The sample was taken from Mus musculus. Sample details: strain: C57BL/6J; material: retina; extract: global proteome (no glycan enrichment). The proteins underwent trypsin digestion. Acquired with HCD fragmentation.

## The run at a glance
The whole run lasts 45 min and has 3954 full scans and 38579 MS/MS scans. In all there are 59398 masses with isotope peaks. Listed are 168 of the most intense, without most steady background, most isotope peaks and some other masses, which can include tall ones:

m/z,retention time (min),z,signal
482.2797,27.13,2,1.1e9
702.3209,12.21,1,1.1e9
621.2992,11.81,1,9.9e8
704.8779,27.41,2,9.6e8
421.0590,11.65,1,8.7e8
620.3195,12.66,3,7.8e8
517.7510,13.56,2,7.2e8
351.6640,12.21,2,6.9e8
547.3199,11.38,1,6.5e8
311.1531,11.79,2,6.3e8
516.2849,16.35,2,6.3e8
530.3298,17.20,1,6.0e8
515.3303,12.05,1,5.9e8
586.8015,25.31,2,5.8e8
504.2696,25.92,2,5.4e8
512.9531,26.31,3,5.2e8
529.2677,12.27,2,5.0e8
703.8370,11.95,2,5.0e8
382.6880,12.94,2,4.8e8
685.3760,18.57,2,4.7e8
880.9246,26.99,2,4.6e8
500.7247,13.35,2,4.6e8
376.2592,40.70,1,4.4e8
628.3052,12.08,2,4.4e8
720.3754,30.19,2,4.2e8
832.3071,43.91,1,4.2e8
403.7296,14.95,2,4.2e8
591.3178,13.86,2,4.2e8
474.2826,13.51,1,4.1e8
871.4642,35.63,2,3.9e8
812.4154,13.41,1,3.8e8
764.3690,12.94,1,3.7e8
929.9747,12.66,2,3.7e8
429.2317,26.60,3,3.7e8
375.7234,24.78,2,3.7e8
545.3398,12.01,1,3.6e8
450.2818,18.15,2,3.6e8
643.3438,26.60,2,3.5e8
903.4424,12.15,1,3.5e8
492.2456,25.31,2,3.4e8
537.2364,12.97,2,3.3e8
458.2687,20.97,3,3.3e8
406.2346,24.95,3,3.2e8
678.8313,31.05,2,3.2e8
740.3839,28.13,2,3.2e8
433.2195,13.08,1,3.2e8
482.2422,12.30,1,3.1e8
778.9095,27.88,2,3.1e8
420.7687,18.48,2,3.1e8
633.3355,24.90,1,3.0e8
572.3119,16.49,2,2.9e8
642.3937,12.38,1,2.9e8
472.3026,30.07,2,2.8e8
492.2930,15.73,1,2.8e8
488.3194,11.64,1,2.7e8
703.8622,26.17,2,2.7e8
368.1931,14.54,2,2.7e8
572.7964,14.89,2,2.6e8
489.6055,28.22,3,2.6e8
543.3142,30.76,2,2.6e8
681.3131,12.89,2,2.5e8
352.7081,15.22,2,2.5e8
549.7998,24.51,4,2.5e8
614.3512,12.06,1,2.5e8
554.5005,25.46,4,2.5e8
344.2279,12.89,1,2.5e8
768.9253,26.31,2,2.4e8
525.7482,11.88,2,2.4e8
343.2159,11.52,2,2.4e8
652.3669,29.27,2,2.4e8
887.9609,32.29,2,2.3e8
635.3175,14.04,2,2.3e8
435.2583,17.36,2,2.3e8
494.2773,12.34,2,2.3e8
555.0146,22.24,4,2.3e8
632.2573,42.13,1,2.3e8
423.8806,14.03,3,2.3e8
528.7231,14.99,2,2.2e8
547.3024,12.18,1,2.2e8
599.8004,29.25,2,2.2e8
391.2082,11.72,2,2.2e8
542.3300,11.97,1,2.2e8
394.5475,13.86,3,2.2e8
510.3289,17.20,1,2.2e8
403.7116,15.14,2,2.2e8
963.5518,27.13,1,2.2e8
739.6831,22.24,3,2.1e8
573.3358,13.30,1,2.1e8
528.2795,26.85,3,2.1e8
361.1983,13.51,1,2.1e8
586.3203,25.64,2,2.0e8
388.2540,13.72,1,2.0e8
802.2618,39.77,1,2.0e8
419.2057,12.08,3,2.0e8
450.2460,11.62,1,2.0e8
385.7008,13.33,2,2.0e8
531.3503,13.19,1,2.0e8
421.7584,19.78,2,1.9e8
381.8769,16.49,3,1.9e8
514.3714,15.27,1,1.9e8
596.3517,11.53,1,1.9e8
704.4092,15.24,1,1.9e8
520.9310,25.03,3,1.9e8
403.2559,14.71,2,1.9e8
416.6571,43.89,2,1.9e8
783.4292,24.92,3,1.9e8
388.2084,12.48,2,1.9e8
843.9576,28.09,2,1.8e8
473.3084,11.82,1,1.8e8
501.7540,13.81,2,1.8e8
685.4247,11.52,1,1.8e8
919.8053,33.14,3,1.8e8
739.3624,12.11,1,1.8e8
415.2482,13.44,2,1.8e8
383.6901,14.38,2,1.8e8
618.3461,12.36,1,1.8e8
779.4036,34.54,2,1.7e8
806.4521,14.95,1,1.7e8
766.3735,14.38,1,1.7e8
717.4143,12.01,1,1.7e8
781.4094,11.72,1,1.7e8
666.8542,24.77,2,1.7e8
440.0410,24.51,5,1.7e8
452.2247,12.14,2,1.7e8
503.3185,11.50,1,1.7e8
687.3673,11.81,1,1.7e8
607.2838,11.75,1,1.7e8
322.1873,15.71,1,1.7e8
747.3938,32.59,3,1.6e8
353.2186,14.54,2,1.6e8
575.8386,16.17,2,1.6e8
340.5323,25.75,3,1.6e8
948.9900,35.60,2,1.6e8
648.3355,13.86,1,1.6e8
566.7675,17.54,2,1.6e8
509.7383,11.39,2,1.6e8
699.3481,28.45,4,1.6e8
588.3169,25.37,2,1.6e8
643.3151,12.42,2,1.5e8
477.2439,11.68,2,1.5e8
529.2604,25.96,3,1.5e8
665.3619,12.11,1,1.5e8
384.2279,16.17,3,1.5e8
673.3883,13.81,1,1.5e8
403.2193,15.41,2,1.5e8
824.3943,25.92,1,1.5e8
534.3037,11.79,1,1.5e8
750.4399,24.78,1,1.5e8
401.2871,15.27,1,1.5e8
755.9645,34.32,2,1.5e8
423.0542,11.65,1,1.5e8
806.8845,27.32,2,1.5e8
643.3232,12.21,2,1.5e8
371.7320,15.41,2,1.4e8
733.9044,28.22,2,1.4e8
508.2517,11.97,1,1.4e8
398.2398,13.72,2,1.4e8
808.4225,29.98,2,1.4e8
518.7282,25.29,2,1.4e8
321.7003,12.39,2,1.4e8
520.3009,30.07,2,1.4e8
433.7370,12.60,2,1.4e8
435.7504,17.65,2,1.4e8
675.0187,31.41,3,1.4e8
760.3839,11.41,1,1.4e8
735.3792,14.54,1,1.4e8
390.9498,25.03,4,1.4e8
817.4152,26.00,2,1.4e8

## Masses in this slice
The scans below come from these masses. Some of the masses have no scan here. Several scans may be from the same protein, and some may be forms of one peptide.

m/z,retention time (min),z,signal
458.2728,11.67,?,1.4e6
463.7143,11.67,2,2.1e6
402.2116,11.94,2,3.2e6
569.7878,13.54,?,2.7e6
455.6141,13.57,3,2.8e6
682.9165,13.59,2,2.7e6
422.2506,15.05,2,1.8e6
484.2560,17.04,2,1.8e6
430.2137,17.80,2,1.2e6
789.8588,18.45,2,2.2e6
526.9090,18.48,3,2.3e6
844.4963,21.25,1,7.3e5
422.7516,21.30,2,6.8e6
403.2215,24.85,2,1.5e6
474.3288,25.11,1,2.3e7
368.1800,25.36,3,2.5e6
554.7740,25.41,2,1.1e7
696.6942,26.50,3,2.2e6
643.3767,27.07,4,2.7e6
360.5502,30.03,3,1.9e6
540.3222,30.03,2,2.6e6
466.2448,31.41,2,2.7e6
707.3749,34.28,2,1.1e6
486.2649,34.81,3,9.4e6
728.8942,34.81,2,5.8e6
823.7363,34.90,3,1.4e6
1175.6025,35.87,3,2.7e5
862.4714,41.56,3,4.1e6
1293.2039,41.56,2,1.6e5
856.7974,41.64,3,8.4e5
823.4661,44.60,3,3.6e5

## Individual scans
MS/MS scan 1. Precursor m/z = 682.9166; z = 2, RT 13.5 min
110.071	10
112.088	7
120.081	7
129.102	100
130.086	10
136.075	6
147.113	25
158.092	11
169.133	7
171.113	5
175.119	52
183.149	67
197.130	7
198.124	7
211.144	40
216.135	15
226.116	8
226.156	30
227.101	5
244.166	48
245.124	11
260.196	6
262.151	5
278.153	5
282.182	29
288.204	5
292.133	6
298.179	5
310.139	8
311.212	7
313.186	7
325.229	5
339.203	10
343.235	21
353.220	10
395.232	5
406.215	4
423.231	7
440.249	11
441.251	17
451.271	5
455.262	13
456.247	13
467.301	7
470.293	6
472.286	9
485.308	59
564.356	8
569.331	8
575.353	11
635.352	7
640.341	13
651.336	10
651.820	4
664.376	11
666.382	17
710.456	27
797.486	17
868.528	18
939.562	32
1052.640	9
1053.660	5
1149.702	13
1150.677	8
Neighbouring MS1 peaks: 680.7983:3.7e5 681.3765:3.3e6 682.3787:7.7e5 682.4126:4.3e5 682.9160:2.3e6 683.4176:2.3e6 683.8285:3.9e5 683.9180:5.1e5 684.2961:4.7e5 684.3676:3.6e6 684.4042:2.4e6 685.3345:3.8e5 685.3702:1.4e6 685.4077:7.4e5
Identified fragments:
147.113: y(1)+
260.196: y(2)+
485.308: y(5)+
710.456: y(7)+
797.486: y(8)+
868.528: y(9)+
939.562: y(10)+
1052.640: y(11)+
1149.702: y(12)+
575.353: y(12)++
216.135: b(2)+
313.186: b(3)+
129.102: y(1)-H2O+
130.086: y(1)-NH3+
198.124: b(2)-H2O+
282.182: int(PLA)
339.203: int(PGAL)
353.220: int(PLAA)
440.249: int(PLAAS)
Matches:
1. SKPLAASPKPGALK, 0.99
From: Microtubule-associated protein 1B (Map1b, P14873)

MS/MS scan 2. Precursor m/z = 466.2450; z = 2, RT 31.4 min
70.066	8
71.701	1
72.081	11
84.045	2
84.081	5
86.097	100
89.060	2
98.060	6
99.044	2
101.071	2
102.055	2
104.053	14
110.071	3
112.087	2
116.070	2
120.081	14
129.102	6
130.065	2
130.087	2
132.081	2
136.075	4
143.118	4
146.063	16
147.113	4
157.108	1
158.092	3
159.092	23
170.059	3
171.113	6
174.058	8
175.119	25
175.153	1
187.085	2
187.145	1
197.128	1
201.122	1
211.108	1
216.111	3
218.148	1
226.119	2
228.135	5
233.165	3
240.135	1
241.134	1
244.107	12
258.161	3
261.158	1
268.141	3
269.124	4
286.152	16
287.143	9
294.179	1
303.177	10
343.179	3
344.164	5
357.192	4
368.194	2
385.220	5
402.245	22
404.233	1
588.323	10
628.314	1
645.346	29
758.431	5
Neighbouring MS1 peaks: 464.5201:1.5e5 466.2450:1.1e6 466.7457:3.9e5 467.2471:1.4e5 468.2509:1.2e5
Identified fragments:
175.119: y(1)+
303.177: y(2)+
402.245: y(3)+
588.323: y(4)+
645.346: y(5)+
758.431: y(6)+
174.058: b(1)+
287.143: b(2)+
344.164: b(3)+
157.108: y(1)-H2O+
158.092: y(1)-NH3+
286.152: y(2)-NH3+
385.220: y(3)-NH3+
628.314: y(5)-NH3+
146.063: a(1)+
143.118: int(LG-CO)
171.113: int(LG)
216.111: int(GW-CO)
228.135: int(VQ)
244.107: int(GW)
357.192: int(LGW)
72.081: immonium V
84.045: immonium Q-NH3
86.097: immonium L/I
101.071: immonium Q
104.053: immonium M
112.087: immonium R-NH3
159.092: immonium W
Matches:
1. [+42.0106]-MLGWVQR, 0.99
From: Cyclic nucleotide-gated channel beta-1 (Cngb1, E1AZ71)

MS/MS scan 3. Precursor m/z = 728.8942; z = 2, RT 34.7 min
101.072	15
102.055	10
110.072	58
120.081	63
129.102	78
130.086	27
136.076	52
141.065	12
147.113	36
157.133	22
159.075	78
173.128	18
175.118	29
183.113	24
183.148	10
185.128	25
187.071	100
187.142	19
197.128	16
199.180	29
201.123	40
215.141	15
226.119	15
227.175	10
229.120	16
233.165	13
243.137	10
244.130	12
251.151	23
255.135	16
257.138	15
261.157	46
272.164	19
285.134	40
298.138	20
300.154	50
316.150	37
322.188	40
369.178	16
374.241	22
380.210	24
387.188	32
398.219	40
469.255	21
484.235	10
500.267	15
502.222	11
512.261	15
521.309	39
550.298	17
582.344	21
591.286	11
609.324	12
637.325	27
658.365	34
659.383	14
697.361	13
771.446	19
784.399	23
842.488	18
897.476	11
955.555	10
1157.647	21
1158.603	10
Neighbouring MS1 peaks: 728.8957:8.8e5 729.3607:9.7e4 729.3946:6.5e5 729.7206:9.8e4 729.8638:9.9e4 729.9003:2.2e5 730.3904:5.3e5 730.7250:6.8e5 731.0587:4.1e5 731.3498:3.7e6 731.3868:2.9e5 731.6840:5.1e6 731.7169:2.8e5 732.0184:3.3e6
Identified fragments:
147.113: y(1)+
261.157: y(2)+
374.241: y(3)+
521.309: y(4)+
658.365: y(5)+
771.446: y(6)+
842.488: y(7)+
955.555: y(8)+
1157.647: y(10)+
187.071: b(2)+
300.154: b(3)+
387.188: b(4)+
502.222: b(5)+
129.102: y(1)-H2O+
130.086: y(1)-NH3+
244.130: y(2)-NH3+
369.178: b(4)-H2O+
159.075: a(2)+
272.164: a(3)+
157.133: int(AL-CO)
173.128: int(LS-CO)
183.113: int(LS-H2O)
185.128: int(AL)
201.123: int(LS)
229.120: int(DL)
251.151: int(LH)
257.138: int(HF-CO)
285.134: int(HF)
298.138: int(LSD-H2O)
316.150: int(LSD)
322.188: int(ALH)
398.219: int(LHF)
469.255: int(ALHF)
512.261: int(HFLN)
110.072: immonium H
120.081: immonium F
Matches:
1. DALSDLALHFLNK, 0.99
From: T-complex protein 1 subunit delta (Cct4, P80315)

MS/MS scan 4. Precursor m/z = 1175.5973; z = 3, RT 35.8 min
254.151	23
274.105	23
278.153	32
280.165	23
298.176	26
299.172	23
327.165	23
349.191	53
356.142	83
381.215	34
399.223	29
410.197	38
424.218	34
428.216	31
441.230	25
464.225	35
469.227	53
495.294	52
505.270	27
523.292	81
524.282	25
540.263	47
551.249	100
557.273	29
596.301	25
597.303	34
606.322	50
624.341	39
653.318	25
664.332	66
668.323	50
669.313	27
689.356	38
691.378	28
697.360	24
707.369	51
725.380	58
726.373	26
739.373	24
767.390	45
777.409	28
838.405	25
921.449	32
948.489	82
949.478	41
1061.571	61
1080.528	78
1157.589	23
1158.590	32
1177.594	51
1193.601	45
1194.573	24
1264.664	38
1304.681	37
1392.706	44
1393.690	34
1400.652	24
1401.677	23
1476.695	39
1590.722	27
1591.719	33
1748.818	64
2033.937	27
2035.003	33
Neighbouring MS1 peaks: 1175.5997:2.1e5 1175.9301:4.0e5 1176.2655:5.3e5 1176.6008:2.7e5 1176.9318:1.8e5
Identified fragments:
278.153: y(2)+
349.191: y(3)+
464.225: y(4)+
551.249: y(5)+
664.332: y(6)+
777.409: y(7)+
948.489: y(9)+
1061.571: y(10)+
1304.681: y(12)+
1748.818: y(17)+
327.165: b(3)+
424.218: b(4)+
523.292: b(5)+
624.341: b(6)+
725.380: b(7)+
1080.528: b(10)+
1193.601: b(11)+
597.303: b(11)++
1264.664: b(12)+
1392.706: b(13)+
1158.590: y(11)-H2O+
1401.677: y(13)-H2O+
1157.589: y(23)-H2O++
505.270: b(5)-H2O+
606.322: b(6)-H2O+
707.369: b(7)-H2O+
299.172: a(3)+
495.294: a(5)+
274.105: int(SDA)
280.165: int(PVT-H2O)
298.176: int(PVT)
356.142: int(PEE)
399.223: int(PVTT)
469.227: int(PEEI)
540.263: int(PEEIA)
668.323: int(PEEIAQ)
Matches:
1. [-17.0265]-QSKPVTTPEEIAQVATISANGDKDIGNIISDAMK, 0.99
From: 60 kDa heat shock protein, mitochondrial (Hspd1, P63038)

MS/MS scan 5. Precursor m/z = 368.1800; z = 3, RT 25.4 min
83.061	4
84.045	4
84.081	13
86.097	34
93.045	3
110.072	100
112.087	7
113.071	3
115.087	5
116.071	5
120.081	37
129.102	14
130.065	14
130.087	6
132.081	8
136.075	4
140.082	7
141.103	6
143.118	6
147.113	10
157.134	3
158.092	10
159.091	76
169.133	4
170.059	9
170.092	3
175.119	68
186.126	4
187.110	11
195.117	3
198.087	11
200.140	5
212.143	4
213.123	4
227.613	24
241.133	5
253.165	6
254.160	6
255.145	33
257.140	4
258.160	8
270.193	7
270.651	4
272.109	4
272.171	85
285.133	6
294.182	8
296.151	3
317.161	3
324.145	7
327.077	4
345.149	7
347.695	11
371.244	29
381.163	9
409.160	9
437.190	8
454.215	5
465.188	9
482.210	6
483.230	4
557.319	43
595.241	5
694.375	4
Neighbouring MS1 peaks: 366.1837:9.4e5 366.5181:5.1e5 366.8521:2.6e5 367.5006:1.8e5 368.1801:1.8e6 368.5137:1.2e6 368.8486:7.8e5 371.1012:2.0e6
Identified fragments:
175.119: y(1)+
272.171: y(2)+
371.244: y(3)+
186.126: y(3)++
557.319: y(4)+
694.375: y(5)+
347.695: y(5)++
409.160: b(4)+
158.092: y(1)-NH3+
254.160: y(2)-H2O+
255.145: y(2)-NH3+
270.651: y(4)-NH3++
198.087: b(3)-CH4SO+
381.163: a(4)+
257.140: int(FH-CO)
285.133: int(FH)
296.151: int(HW-CO)
324.145: int(HW)
110.072: immonium H
112.087: immonium R-NH3
120.081: immonium F
159.091: immonium W
Matches:
1. M[+15.9949]GGFHWVPR, 0.99
From: Transcription elongation factor A protein-like 3 (Tceal3, Q8R0A5) (or a close relative)

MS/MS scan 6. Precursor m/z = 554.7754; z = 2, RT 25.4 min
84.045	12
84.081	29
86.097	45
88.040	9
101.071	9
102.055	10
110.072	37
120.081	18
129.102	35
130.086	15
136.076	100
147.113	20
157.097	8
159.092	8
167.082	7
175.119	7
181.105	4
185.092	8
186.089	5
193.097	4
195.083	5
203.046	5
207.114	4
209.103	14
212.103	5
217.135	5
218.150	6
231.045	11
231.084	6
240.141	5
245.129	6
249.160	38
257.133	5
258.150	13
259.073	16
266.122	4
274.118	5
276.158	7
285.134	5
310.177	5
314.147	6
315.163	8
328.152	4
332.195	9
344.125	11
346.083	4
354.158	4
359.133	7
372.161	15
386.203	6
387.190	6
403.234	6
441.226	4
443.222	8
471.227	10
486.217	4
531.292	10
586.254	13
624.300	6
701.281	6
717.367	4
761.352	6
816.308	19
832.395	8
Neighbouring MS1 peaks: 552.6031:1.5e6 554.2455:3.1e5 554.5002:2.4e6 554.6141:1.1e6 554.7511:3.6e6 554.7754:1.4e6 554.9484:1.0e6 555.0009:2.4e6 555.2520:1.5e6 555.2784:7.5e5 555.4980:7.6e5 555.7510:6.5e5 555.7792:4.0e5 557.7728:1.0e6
Identified fragments:
147.113: y(1)+
218.150: y(2)+
332.195: y(3)+
403.234: y(4)+
531.292: y(6)+
717.367: y(7)+
832.395: y(8)+
129.102: y(1)-H2O+
130.086: y(1)-NH3+
315.163: y(3)-NH3+
386.203: y(4)-NH3+
249.160: a(2)+
314.147: int(GAAN)
359.133: int(DWG)
84.081: immonium K-NH3
86.097: immonium L/I
88.040: immonium D
136.076: immonium Y
159.092: immonium W
Matches:
1. YLDWGAANAK, 0.99
From: Gamma-crystallin B (Crygb, P04344)

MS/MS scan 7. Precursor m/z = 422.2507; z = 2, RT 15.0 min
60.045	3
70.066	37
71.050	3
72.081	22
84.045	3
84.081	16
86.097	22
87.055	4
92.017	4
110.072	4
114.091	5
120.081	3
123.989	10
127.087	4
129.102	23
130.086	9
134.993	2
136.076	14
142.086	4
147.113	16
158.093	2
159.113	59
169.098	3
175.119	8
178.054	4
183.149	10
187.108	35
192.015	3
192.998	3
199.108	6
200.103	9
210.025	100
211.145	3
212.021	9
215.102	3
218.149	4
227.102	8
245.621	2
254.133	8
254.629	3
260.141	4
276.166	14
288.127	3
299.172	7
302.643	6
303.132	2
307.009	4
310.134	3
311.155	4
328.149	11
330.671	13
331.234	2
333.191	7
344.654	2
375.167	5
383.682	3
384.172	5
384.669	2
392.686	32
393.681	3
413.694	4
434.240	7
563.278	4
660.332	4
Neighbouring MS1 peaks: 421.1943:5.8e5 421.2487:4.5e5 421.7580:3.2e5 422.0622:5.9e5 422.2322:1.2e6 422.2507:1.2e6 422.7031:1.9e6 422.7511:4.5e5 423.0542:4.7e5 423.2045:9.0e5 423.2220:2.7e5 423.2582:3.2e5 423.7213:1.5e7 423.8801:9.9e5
Identified fragments:
147.113: y(1)+
218.149: y(2)+
331.234: y(3)+
215.102: b(2)+
129.102: y(1)-H2O+
130.086: y(1)-NH3+
187.108: a(2)+
72.081: immonium V
84.045: immonium Q-NH3
84.081: immonium K-NH3
86.097: immonium L/I
Matches:
1. DVAQVIAK, 0.90
From: Retinol dehydrogenase (Rdh8, D3Z6W3)

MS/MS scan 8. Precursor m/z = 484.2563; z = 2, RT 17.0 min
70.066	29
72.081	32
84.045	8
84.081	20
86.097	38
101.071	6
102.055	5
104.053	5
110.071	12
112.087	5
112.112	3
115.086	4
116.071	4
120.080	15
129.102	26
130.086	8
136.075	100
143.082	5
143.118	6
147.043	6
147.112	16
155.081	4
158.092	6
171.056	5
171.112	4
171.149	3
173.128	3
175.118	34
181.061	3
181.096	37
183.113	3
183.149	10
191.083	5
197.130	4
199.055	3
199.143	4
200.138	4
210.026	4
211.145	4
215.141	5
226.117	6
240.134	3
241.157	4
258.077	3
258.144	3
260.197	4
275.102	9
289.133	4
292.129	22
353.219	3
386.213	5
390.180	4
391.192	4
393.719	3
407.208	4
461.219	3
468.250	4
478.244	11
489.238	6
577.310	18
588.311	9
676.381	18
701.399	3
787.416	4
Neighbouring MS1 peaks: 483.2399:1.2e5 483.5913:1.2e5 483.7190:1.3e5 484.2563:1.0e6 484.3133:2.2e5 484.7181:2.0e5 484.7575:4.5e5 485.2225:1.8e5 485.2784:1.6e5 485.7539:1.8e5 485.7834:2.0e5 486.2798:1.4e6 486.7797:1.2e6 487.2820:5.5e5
Identified fragments:
175.118: y(1)+
407.208: y(3)+
478.244: y(4)+
577.310: y(5)+
676.381: y(6)+
292.129: b(2)+
391.192: b(3)+
158.092: y(1)-NH3+
289.133: y(2)-NH3+
390.180: y(3)-NH3+
461.219: y(4)-NH3+
787.416: y(7)-NH3+
393.719: y(7)-H2O++
275.102: b(2)-NH3+
143.118: int(VA-CO)
171.112: int(VA)
171.149: int(VV-CO)
199.143: int(VV)
72.081: immonium V
84.045: immonium Q-NH3
101.071: immonium Q
104.053: immonium M
112.087: immonium R-NH3
136.075: immonium Y
Matches:
1. YQVVATMR, 0.99
From: Retinol dehydrogenase (Rdh8, D3Z6W3)

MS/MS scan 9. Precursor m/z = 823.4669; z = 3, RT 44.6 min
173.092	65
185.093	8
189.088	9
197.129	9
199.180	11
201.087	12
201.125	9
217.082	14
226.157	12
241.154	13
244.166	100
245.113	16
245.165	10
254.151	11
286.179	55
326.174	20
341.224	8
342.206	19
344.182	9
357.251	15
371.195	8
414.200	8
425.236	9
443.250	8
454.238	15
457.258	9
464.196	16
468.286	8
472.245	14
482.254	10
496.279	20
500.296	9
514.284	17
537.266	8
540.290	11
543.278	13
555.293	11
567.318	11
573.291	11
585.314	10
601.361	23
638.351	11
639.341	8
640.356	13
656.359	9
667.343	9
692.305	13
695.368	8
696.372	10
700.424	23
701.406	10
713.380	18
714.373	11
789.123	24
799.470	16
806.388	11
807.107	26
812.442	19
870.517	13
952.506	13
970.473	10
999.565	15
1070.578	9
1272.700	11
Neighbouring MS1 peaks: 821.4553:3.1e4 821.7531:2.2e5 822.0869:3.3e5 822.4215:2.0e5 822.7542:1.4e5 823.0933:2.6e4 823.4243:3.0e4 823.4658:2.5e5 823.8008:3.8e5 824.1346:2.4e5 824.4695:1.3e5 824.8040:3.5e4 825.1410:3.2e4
Identified fragments:
244.166: y(2)+
357.251: y(3)+
601.361: y(5)+
700.424: y(6)+
870.517: y(8)+
999.565: y(9)+
500.296: y(9)++
1272.700: y(12)+
173.092: b(2)+
286.179: b(3)+
514.284: b(5)+
585.314: b(6)+
656.359: b(7)+
713.380: b(8)+
812.442: b(9)+
342.206: y(6)-NH3++
496.279: b(5)-H2O+
567.318: b(6)-H2O+
638.351: b(7)-H2O+
695.368: b(8)-H2O+
952.506: b(11)-H2O+
201.087: int(AE)
201.125: int(SL)
245.113: int(TE[+14.0157])
344.182: int(VTE[+14.0157])
443.250: int(VVTE[+14.0157])
Matches:
1. TALLDAAGVASLLTTAEAVVTE[+14.0157]IPK, 0.85
2. something unlisted, 0.15
From: 60 kDa heat shock protein, mitochondrial (Hspd1, P63038)

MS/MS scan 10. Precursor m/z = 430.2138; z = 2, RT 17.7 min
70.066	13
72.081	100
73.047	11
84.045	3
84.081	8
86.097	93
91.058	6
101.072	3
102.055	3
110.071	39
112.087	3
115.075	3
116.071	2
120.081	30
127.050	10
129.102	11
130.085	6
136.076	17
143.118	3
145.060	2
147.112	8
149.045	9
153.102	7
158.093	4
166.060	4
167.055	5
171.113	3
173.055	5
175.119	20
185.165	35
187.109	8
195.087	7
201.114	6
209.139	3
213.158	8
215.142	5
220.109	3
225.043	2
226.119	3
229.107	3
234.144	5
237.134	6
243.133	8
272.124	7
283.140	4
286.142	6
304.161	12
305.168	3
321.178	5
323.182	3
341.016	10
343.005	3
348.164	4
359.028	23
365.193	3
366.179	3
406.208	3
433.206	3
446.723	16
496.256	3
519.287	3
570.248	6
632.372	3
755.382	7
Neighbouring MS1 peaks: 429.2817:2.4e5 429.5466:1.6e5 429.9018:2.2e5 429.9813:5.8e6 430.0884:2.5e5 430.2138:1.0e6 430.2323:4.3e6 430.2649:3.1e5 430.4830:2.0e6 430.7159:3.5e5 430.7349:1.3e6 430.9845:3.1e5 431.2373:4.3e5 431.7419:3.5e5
Identified fragments: none
Matches: no reliable match

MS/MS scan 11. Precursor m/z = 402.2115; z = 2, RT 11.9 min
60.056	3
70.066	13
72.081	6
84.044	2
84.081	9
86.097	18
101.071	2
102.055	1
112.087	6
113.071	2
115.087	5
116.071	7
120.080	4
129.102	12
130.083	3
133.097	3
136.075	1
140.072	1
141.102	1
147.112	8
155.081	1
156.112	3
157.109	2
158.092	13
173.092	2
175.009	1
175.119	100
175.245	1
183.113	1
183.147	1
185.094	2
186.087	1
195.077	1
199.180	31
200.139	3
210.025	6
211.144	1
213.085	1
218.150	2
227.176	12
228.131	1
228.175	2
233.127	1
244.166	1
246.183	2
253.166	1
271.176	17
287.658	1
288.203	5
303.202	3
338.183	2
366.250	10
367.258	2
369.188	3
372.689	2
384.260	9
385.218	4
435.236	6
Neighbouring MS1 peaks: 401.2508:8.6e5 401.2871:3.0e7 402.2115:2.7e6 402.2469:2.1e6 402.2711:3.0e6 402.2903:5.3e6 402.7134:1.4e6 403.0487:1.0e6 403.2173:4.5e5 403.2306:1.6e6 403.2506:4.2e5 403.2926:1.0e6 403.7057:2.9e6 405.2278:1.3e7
Identified fragments: none
Matches: none found

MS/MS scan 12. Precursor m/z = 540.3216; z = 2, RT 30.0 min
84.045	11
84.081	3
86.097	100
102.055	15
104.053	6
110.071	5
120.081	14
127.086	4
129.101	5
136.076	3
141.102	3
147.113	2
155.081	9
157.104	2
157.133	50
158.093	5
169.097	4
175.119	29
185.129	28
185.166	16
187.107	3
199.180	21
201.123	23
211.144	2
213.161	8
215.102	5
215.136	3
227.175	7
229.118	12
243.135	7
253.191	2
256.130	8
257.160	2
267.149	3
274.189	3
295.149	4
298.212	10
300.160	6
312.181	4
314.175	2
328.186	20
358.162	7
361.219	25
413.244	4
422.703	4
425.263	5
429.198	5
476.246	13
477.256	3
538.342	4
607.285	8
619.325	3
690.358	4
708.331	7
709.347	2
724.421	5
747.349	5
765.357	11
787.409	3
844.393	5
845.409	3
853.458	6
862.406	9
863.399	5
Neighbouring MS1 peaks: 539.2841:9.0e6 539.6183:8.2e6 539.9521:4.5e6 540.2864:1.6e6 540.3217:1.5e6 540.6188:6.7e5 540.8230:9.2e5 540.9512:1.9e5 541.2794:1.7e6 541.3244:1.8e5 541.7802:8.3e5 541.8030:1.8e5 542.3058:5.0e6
Identified fragments:
175.119: y(1)+
312.181: y(2)+
425.263: y(3)+
538.342: y(4)+
724.421: y(5)+
853.458: y(6)+
227.175: b(2)+
158.093: y(1)-NH3+
295.149: y(2)-NH3+
199.180: a(2)+
84.045: immonium E-H2O
86.097: immonium L/I
102.055: immonium E
110.071: immonium H
Matches:
1. LIEWLLHR, 0.99
From: Cyclic nucleotide-gated channel beta-1 (Cngb1, E1AZ71)

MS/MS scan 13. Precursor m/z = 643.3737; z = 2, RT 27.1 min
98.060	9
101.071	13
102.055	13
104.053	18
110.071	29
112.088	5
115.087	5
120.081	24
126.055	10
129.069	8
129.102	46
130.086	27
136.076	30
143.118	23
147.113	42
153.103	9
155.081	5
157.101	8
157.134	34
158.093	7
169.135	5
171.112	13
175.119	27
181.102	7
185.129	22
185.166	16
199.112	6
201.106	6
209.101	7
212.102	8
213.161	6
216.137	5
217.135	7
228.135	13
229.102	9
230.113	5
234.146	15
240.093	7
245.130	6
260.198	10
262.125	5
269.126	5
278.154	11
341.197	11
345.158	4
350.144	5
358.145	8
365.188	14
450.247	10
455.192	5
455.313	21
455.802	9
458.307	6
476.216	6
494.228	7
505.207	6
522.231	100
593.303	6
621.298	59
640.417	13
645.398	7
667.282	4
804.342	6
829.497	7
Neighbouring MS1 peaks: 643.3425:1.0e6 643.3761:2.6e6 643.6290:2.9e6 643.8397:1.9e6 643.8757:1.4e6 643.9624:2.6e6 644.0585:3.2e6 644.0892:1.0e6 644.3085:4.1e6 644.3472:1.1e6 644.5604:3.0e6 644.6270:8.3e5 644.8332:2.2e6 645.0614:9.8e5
Identified fragments:
147.113: y(1)+
260.198: y(2)+
645.398: y(7)+
171.112: b(2)+
228.135: b(3)+
129.102: y(1)-H2O+
130.086: y(1)-NH3+
153.103: b(2)-H2O+
143.118: a(2)+
101.071: immonium Q
Matches:
1. AVGTQALSGAGLLK, 0.45
2. something unlisted, 0.55
From: Sorting nexin-1 (Snx1, Q9WV80), if the peptide is right

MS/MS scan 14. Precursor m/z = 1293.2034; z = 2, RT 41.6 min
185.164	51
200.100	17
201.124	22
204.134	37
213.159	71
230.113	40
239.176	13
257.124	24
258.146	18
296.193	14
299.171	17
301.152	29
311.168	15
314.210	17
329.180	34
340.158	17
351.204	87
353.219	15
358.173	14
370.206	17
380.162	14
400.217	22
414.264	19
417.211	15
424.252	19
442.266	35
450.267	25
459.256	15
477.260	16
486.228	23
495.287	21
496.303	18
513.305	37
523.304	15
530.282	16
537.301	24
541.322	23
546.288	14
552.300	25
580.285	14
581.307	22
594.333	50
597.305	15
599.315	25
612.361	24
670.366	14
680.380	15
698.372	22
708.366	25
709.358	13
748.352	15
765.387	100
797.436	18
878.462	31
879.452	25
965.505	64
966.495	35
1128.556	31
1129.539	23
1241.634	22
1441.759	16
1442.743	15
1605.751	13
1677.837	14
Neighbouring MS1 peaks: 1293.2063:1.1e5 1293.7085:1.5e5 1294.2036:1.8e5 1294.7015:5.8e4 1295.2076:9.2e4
Identified fragments:
204.134: y(2)+
351.204: y(3)+
450.267: y(4)+
537.301: y(5)+
594.333: y(6)+
708.366: y(7)+
765.387: y(8)+
878.462: y(9)+
965.505: y(10)+
1128.556: y(11)+
1241.634: y(12)+
1441.759: y(14)+
213.159: b(2)+
612.361: b(7)+
748.352: y(8)-NH3+
185.164: a(2)+
200.100: int(GAA)
201.124: int(VT)
230.113: int(TGA)
257.124: int(AGQ)
258.146: int(VTG)
299.171: int(GQI)
301.152: int(TGAA)
329.180: int(VTGA)
358.173: int(NGSV)
370.206: int(AGQI)
Matches:
1. VLVTGAAGQIAYSLLYSIGNGSVFGK, 0.99
From: Malate dehydrogenase, cytoplasmic (Mdh1, P14152)

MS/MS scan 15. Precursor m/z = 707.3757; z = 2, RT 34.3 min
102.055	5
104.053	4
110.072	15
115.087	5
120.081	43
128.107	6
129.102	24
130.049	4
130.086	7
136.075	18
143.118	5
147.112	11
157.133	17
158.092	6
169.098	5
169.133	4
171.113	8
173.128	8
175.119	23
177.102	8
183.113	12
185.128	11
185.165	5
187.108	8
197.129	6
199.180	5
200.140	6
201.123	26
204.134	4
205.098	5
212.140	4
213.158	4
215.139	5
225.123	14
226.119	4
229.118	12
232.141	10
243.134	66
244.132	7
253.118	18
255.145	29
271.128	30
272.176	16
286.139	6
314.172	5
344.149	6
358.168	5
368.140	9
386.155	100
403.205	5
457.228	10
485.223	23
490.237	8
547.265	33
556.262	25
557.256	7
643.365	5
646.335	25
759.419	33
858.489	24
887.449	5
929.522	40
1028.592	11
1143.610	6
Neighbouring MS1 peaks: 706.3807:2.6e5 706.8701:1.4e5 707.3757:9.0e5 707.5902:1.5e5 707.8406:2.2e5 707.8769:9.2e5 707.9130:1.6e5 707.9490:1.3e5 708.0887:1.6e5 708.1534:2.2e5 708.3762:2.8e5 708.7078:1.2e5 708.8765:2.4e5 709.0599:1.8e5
Identified fragments:
175.119: y(1)+
272.176: y(2)+
403.205: y(3)+
490.237: y(4)+
547.265: y(5)+
646.335: y(6)+
759.419: y(7)+
858.489: y(8)+
929.522: y(9)+
1028.592: y(10)+
1143.610: y(11)+
271.128: b(2)+
386.155: b(3)+
485.223: b(4)+
556.262: b(5)+
158.092: y(1)-NH3+
255.145: y(2)-NH3+
253.118: b(2)-H2O+
368.140: b(3)-H2O+
130.049: a(1)+
243.134: a(2)+
457.228: a(4)+
143.118: int(VA-CO)
171.113: int(VA)
185.165: int(VL-CO)
201.123: int(LD-CO)
213.158: int(VL)
229.118: int(LD)
286.139: int(DVA)
104.053: immonium M
Matches:
1. [+42.0106]-DLDVAVLVGSMPR, 0.85
2. something unlisted, 0.15
From: Malate dehydrogenase, cytoplasmic (Mdh1, P14152)

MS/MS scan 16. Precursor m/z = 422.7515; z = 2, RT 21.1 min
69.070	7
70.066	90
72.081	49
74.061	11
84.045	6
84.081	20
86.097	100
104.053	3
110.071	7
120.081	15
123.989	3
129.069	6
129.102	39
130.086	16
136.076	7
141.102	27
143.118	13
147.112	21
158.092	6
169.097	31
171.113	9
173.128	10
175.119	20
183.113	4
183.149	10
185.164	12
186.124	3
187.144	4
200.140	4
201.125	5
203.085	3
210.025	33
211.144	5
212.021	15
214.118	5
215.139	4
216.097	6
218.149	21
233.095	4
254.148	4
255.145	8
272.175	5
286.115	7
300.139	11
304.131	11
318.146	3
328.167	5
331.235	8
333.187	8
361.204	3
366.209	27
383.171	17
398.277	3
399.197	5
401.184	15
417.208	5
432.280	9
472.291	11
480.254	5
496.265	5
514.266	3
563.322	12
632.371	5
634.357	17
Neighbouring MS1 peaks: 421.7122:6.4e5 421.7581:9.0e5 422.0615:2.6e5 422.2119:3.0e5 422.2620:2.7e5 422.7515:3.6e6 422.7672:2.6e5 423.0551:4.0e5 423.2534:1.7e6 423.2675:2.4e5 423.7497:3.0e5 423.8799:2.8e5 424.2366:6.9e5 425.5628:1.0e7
Identified fragments:
147.112: y(1)+
218.149: y(2)+
331.235: y(3)+
432.280: y(4)+
563.322: y(5)+
634.357: y(6)+
366.209: y(7)++
211.144: b(2)+
514.266: b(5)+
129.102: y(1)-H2O+
130.086: y(1)-NH3+
200.140: y(2)-H2O+
201.125: y(2)-NH3+
183.149: a(2)+
141.102: int(PA-CO)
169.097: int(PA)
187.144: int(TI-CO)
203.085: int(AM)
215.139: int(TI)
233.095: int(MT)
300.139: int(PAM)
304.131: int(AMT)
401.184: int(PAMT)
70.066: immonium P
74.061: immonium T
84.081: immonium K-NH3
86.097: immonium L/I
104.053: immonium M
Matches:
1. IPAMTIAK, 0.99
From: 60 kDa heat shock protein, mitochondrial (Hspd1, P63038)

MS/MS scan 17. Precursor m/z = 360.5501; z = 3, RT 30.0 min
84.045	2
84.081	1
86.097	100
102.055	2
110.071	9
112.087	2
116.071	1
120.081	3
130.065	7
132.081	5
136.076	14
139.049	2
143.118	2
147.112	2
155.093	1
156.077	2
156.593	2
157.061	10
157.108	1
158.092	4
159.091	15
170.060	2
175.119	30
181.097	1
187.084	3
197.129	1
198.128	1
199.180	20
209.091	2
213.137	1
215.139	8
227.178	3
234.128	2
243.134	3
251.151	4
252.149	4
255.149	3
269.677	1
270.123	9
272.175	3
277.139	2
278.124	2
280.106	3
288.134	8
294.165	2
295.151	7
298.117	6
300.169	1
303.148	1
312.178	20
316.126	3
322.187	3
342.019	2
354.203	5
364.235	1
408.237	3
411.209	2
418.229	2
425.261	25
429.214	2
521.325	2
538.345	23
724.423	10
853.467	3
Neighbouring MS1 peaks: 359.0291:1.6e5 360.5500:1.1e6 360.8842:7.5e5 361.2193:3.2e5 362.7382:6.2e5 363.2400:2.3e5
The same neutral mass as scan 12, in a different charge state and at about the same time. The peaks in common include scan 12's b(2)+, y(1)+, y(2)+, y(3)+, y(4)+, y(5)+ and y(6)+.
Identified fragments:
175.119: y(1)+
312.178: y(2)+
156.593: y(2)++
425.261: y(3)+
213.137: y(3)++
538.345: y(4)+
269.677: y(4)++
724.423: y(5)+
853.467: y(6)+
227.178: b(2)+
157.108: y(1)-H2O+
158.092: y(1)-NH3+
294.165: y(2)-H2O+
295.151: y(2)-NH3+
408.237: y(3)-NH3+
354.203: y(5)-NH3++
418.229: y(6)-H2O++
199.180: a(2)+
215.139: int(IE-CO)
243.134: int(IE)
251.151: int(LH)
272.175: int(WL-CO)
300.169: int(WL)
364.235: int(LLH)
429.214: int(IEW)
84.045: immonium E-H2O
86.097: immonium L/I
102.055: immonium E
110.071: immonium H
112.087: immonium R-NH3
159.091: immonium W
Matches:
1. LIEWLLHR, 0.99
From: Cyclic nucleotide-gated channel beta-1 (Cngb1, E1AZ71)

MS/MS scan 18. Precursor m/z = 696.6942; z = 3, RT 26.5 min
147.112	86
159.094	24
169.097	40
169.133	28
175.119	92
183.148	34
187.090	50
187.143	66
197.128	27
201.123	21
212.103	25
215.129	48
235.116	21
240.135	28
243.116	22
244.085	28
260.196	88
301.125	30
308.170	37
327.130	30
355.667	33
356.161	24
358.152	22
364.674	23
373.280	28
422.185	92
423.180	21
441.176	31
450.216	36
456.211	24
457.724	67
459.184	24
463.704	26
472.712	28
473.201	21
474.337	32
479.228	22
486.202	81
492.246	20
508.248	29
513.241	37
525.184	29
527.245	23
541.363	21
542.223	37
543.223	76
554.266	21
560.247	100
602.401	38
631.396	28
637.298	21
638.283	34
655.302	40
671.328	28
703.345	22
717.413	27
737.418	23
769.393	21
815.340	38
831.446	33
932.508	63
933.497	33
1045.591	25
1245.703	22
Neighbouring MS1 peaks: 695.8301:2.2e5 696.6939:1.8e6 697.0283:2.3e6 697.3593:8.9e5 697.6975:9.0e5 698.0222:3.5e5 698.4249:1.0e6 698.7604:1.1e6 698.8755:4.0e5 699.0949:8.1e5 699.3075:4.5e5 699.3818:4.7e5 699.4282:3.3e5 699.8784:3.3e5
Identified fragments:
147.112: y(1)+
260.196: y(2)+
373.280: y(3)+
187.143: y(3)++
717.413: y(7)+
831.446: y(8)+
932.508: y(9)+
1045.591: y(10)+
1245.703: y(12)+
486.202: b(4)+
543.223: b(5)+
364.674: b(7)++
422.185: b(8)++
197.128: b(2)-CH4SO+
243.116: b(2)-H2O+
355.667: b(7)-H2O++
356.161: b(7)-NH3++
513.241: b(10)-H2O++
Matches:
1. M[+15.9949]IQD[-18.0106]GKGDVTITNDGATILK, 0.60
2. M[+15.9949]IQDGKGD[-18.0106]VTITNDGATILK, 0.05
3. something unlisted, 0.35
Too few site-determining ions to place the modification firmly.
From: T-complex protein 1 subunit delta (Cct4, P80315), if the peptide is right

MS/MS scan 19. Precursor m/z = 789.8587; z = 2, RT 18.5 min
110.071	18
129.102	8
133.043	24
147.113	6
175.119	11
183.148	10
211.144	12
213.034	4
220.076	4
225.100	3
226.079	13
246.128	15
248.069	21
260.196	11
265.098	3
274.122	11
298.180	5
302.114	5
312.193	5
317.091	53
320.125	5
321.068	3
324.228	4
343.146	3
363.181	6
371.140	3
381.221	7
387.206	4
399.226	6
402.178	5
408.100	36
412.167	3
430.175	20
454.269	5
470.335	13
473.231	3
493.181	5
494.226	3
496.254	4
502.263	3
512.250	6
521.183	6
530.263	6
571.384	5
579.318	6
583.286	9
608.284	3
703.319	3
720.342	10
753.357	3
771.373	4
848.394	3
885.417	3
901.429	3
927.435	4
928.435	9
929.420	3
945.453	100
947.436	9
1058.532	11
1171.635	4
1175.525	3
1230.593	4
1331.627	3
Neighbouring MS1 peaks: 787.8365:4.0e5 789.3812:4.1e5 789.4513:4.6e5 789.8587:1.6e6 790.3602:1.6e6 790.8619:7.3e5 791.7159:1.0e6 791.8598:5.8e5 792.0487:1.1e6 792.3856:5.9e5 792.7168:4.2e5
Identified fragments:
175.119: y(1)+
496.254: y(4)+
583.286: y(5)+
720.342: y(6)+
848.394: y(7)+
945.453: y(8)+
473.231: y(8)++
1058.532: y(9)+
1171.635: y(10)+
1331.627: y(11)+
248.069: b(2)+
408.100: b(3)+
521.183: b(4)+
703.319: y(6)-NH3+
927.435: y(8)-H2O+
928.435: y(8)-NH3+
220.076: a(2)+
183.148: int(IP-CO)
211.144: int(IP)
225.100: int(HS)
246.128: int(C[+57.0215]L-CO)
274.122: int(C[+57.0215]L)
321.068: int(C[+57.0215]C[+57.0215])
324.228: int(LIP)
387.206: int(C[+57.0215]LI)
110.071: immonium H
133.043: immonium C(cam)
Matches:
1. SC[+57.0215]C[+57.0215]LIPQHSGTYR, 0.99
From: Gamma-crystallin B (Crygb, P04344)

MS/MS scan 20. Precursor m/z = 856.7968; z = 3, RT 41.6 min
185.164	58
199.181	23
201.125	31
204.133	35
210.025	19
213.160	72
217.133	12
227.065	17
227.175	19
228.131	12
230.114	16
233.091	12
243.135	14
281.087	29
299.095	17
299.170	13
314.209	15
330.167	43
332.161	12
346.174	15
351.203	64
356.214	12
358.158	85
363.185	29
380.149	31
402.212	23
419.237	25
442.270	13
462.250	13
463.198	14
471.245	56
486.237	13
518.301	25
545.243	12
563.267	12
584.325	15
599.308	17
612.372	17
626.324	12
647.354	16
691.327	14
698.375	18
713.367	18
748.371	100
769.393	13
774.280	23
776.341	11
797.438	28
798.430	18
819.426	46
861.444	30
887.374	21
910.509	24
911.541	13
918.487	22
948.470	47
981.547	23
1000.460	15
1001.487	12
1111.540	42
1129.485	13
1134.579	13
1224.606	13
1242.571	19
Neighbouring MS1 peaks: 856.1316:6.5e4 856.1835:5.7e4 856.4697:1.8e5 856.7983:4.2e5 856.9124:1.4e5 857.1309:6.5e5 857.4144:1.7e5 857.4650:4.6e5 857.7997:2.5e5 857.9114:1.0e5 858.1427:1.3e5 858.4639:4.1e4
Identified fragments:
204.133: y(2)+
351.203: y(3)+
691.327: y(7)+
346.174: y(7)++
748.371: y(8)+
861.444: y(9)+
948.470: y(10)+
1111.540: y(11)+
1224.606: y(12)+
213.160: b(2)+
612.372: b(7)+
797.438: b(9)+
185.164: a(2)+
230.114: int(TGA)
299.170: int(GQI)
314.209: int(LVT)
Matches:
1. VLVTGAAGQIAYSLLYSIGN[-17.0265]GSVFGK, 0.35
2. something unlisted, 0.65
From: Malate dehydrogenase, cytoplasmic (Mdh1, P14152), if the peptide is right

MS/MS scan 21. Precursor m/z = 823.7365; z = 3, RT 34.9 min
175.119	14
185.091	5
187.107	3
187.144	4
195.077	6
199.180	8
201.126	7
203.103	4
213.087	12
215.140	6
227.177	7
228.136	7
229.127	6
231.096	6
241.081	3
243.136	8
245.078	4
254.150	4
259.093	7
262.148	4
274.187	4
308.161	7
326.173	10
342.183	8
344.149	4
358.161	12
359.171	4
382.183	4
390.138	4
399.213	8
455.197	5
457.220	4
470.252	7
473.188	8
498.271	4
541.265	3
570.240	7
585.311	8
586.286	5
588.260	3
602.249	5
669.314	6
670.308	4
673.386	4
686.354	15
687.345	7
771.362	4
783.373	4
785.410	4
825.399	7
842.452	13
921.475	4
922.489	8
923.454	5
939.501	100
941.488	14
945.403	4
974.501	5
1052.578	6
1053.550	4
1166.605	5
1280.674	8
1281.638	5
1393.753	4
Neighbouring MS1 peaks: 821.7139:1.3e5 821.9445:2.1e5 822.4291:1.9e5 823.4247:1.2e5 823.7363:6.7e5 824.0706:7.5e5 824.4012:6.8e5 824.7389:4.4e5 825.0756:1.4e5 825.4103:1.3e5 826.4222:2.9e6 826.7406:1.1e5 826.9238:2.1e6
Identified fragments:
175.119: y(1)+
262.148: y(2)+
399.213: y(3)+
498.271: y(4)+
585.311: y(5)+
686.354: y(6)+
842.452: y(8)+
939.501: y(9)+
470.252: y(9)++
1052.578: y(10)+
1166.605: y(11)+
1280.674: y(12)+
1393.753: y(13)+
941.488: y(17)++
231.096: b(2)+
588.260: b(5)+
945.403: b(8)+
382.183: y(3)-NH3+
921.475: y(9)-H2O+
922.489: y(9)-NH3+
213.087: b(2)-H2O+
326.173: b(3)-H2O+
570.240: b(5)-H2O+
669.314: b(6)-H2O+
203.103: a(2)+
187.107: int(SV)
187.144: int(TI-CO)
215.140: int(TI)
228.136: int(LN)
241.081: int(EE-H2O)
243.136: int(IE)
245.078: int(ED)
254.150: int(PGV)
259.093: int(EE)
358.161: int(IED)
359.171: int(MLN)
473.188: int(EDVE)
Matches:
1. ETIEDVEEMLNNLPGVTSVHSR, 0.99
From: 26S proteasome non-ATPase regulatory subunit 13 (Psmd13, Q9WVJ2)

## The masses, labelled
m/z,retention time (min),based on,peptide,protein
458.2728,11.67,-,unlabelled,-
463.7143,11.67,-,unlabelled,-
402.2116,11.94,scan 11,unlabelled,-
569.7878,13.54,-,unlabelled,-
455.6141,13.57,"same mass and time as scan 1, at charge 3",SKPLAASPKPGALK,Map1b
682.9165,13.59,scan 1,SKPLAASPKPGALK,Map1b
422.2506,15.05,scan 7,DVAQVIAK,Rdh8
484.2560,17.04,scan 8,YQVVATMR,Rdh8
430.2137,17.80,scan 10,unlabelled,-
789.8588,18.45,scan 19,SC[+57.0215]C[+57.0215]LIPQHSGTYR,Crygb
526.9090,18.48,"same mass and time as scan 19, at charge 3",SC[+57.0215]C[+57.0215]LIPQHSGTYR,Crygb
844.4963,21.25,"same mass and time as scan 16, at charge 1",IPAMTIAK,Hspd1
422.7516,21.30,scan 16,IPAMTIAK,Hspd1
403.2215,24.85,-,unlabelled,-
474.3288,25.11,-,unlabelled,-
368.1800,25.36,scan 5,M[+15.9949]GGFHWVPR,Tceal3 (or a close relative)
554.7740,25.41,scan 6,YLDWGAANAK,Crygb
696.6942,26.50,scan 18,M[+15.9949]IQD[-18.0106]GKGDVTITNDGATILK (uncertain),"Cct4, if the peptide is right"
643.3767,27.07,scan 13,AVGTQALSGAGLLK (only a guess),"Snx1, if the peptide is right"
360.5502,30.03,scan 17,LIEWLLHR,Cngb1
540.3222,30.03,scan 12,LIEWLLHR,Cngb1
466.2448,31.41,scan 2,[+42.0106]-MLGWVQR,Cngb1
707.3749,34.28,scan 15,[+42.0106]-DLDVAVLVGSMPR,Mdh1
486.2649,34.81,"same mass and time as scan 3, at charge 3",DALSDLALHFLNK,Cct4
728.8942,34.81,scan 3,DALSDLALHFLNK,Cct4
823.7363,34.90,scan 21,ETIEDVEEMLNNLPGVTSVHSR,Psmd13
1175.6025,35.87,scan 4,[-17.0265]-QSKPVTTPEEIAQVATISANGDKDIGNIISDAMK,Hspd1
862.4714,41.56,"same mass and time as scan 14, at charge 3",VLVTGAAGQIAYSLLYSIGNGSVFGK,Mdh1
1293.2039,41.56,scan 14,VLVTGAAGQIAYSLLYSIGNGSVFGK,Mdh1
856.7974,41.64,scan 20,VLVTGAAGQIAYSLLYSIGN[-17.0265]GSVFGK (only a guess),"Mdh1, if the peptide is right"
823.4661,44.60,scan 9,TALLDAAGVASLLTTAEAVVTE[+14.0157]IPK,Hspd1

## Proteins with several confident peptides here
- Scans 2, 12 and 17: 2 peptides of Cyclic nucleotide-gated channel beta-1 (Cngb1, E1AZ71). These scans cover residues 1-7 and 282-289 of its 1325 residues.
- Scans 4, 9 and 16: 3 peptides of 60 kDa heat shock protein, mitochondrial (Hspd1, P63038). These scans cover residues 158-191, 474-481 and 527-551 of its 573 residues.
- Scans 6 and 19: 2 peptides of Gamma-crystallin B (Crygb, P04344). These scans cover residues 78-90 and 155-164 of its 175 residues.
- Scans 7 and 8: 2 peptides of Retinol dehydrogenase (Rdh8, D3Z6W3). These scans cover residues 33-40 and 238-245 of its 317 residues.
- Scans 14 and 15: 2 peptides of Malate dehydrogenase, cytoplasmic (Mdh1, P14152). These scans cover residues 7-32 and 80-92 of its 334 residues. Scan 20 may belong here too.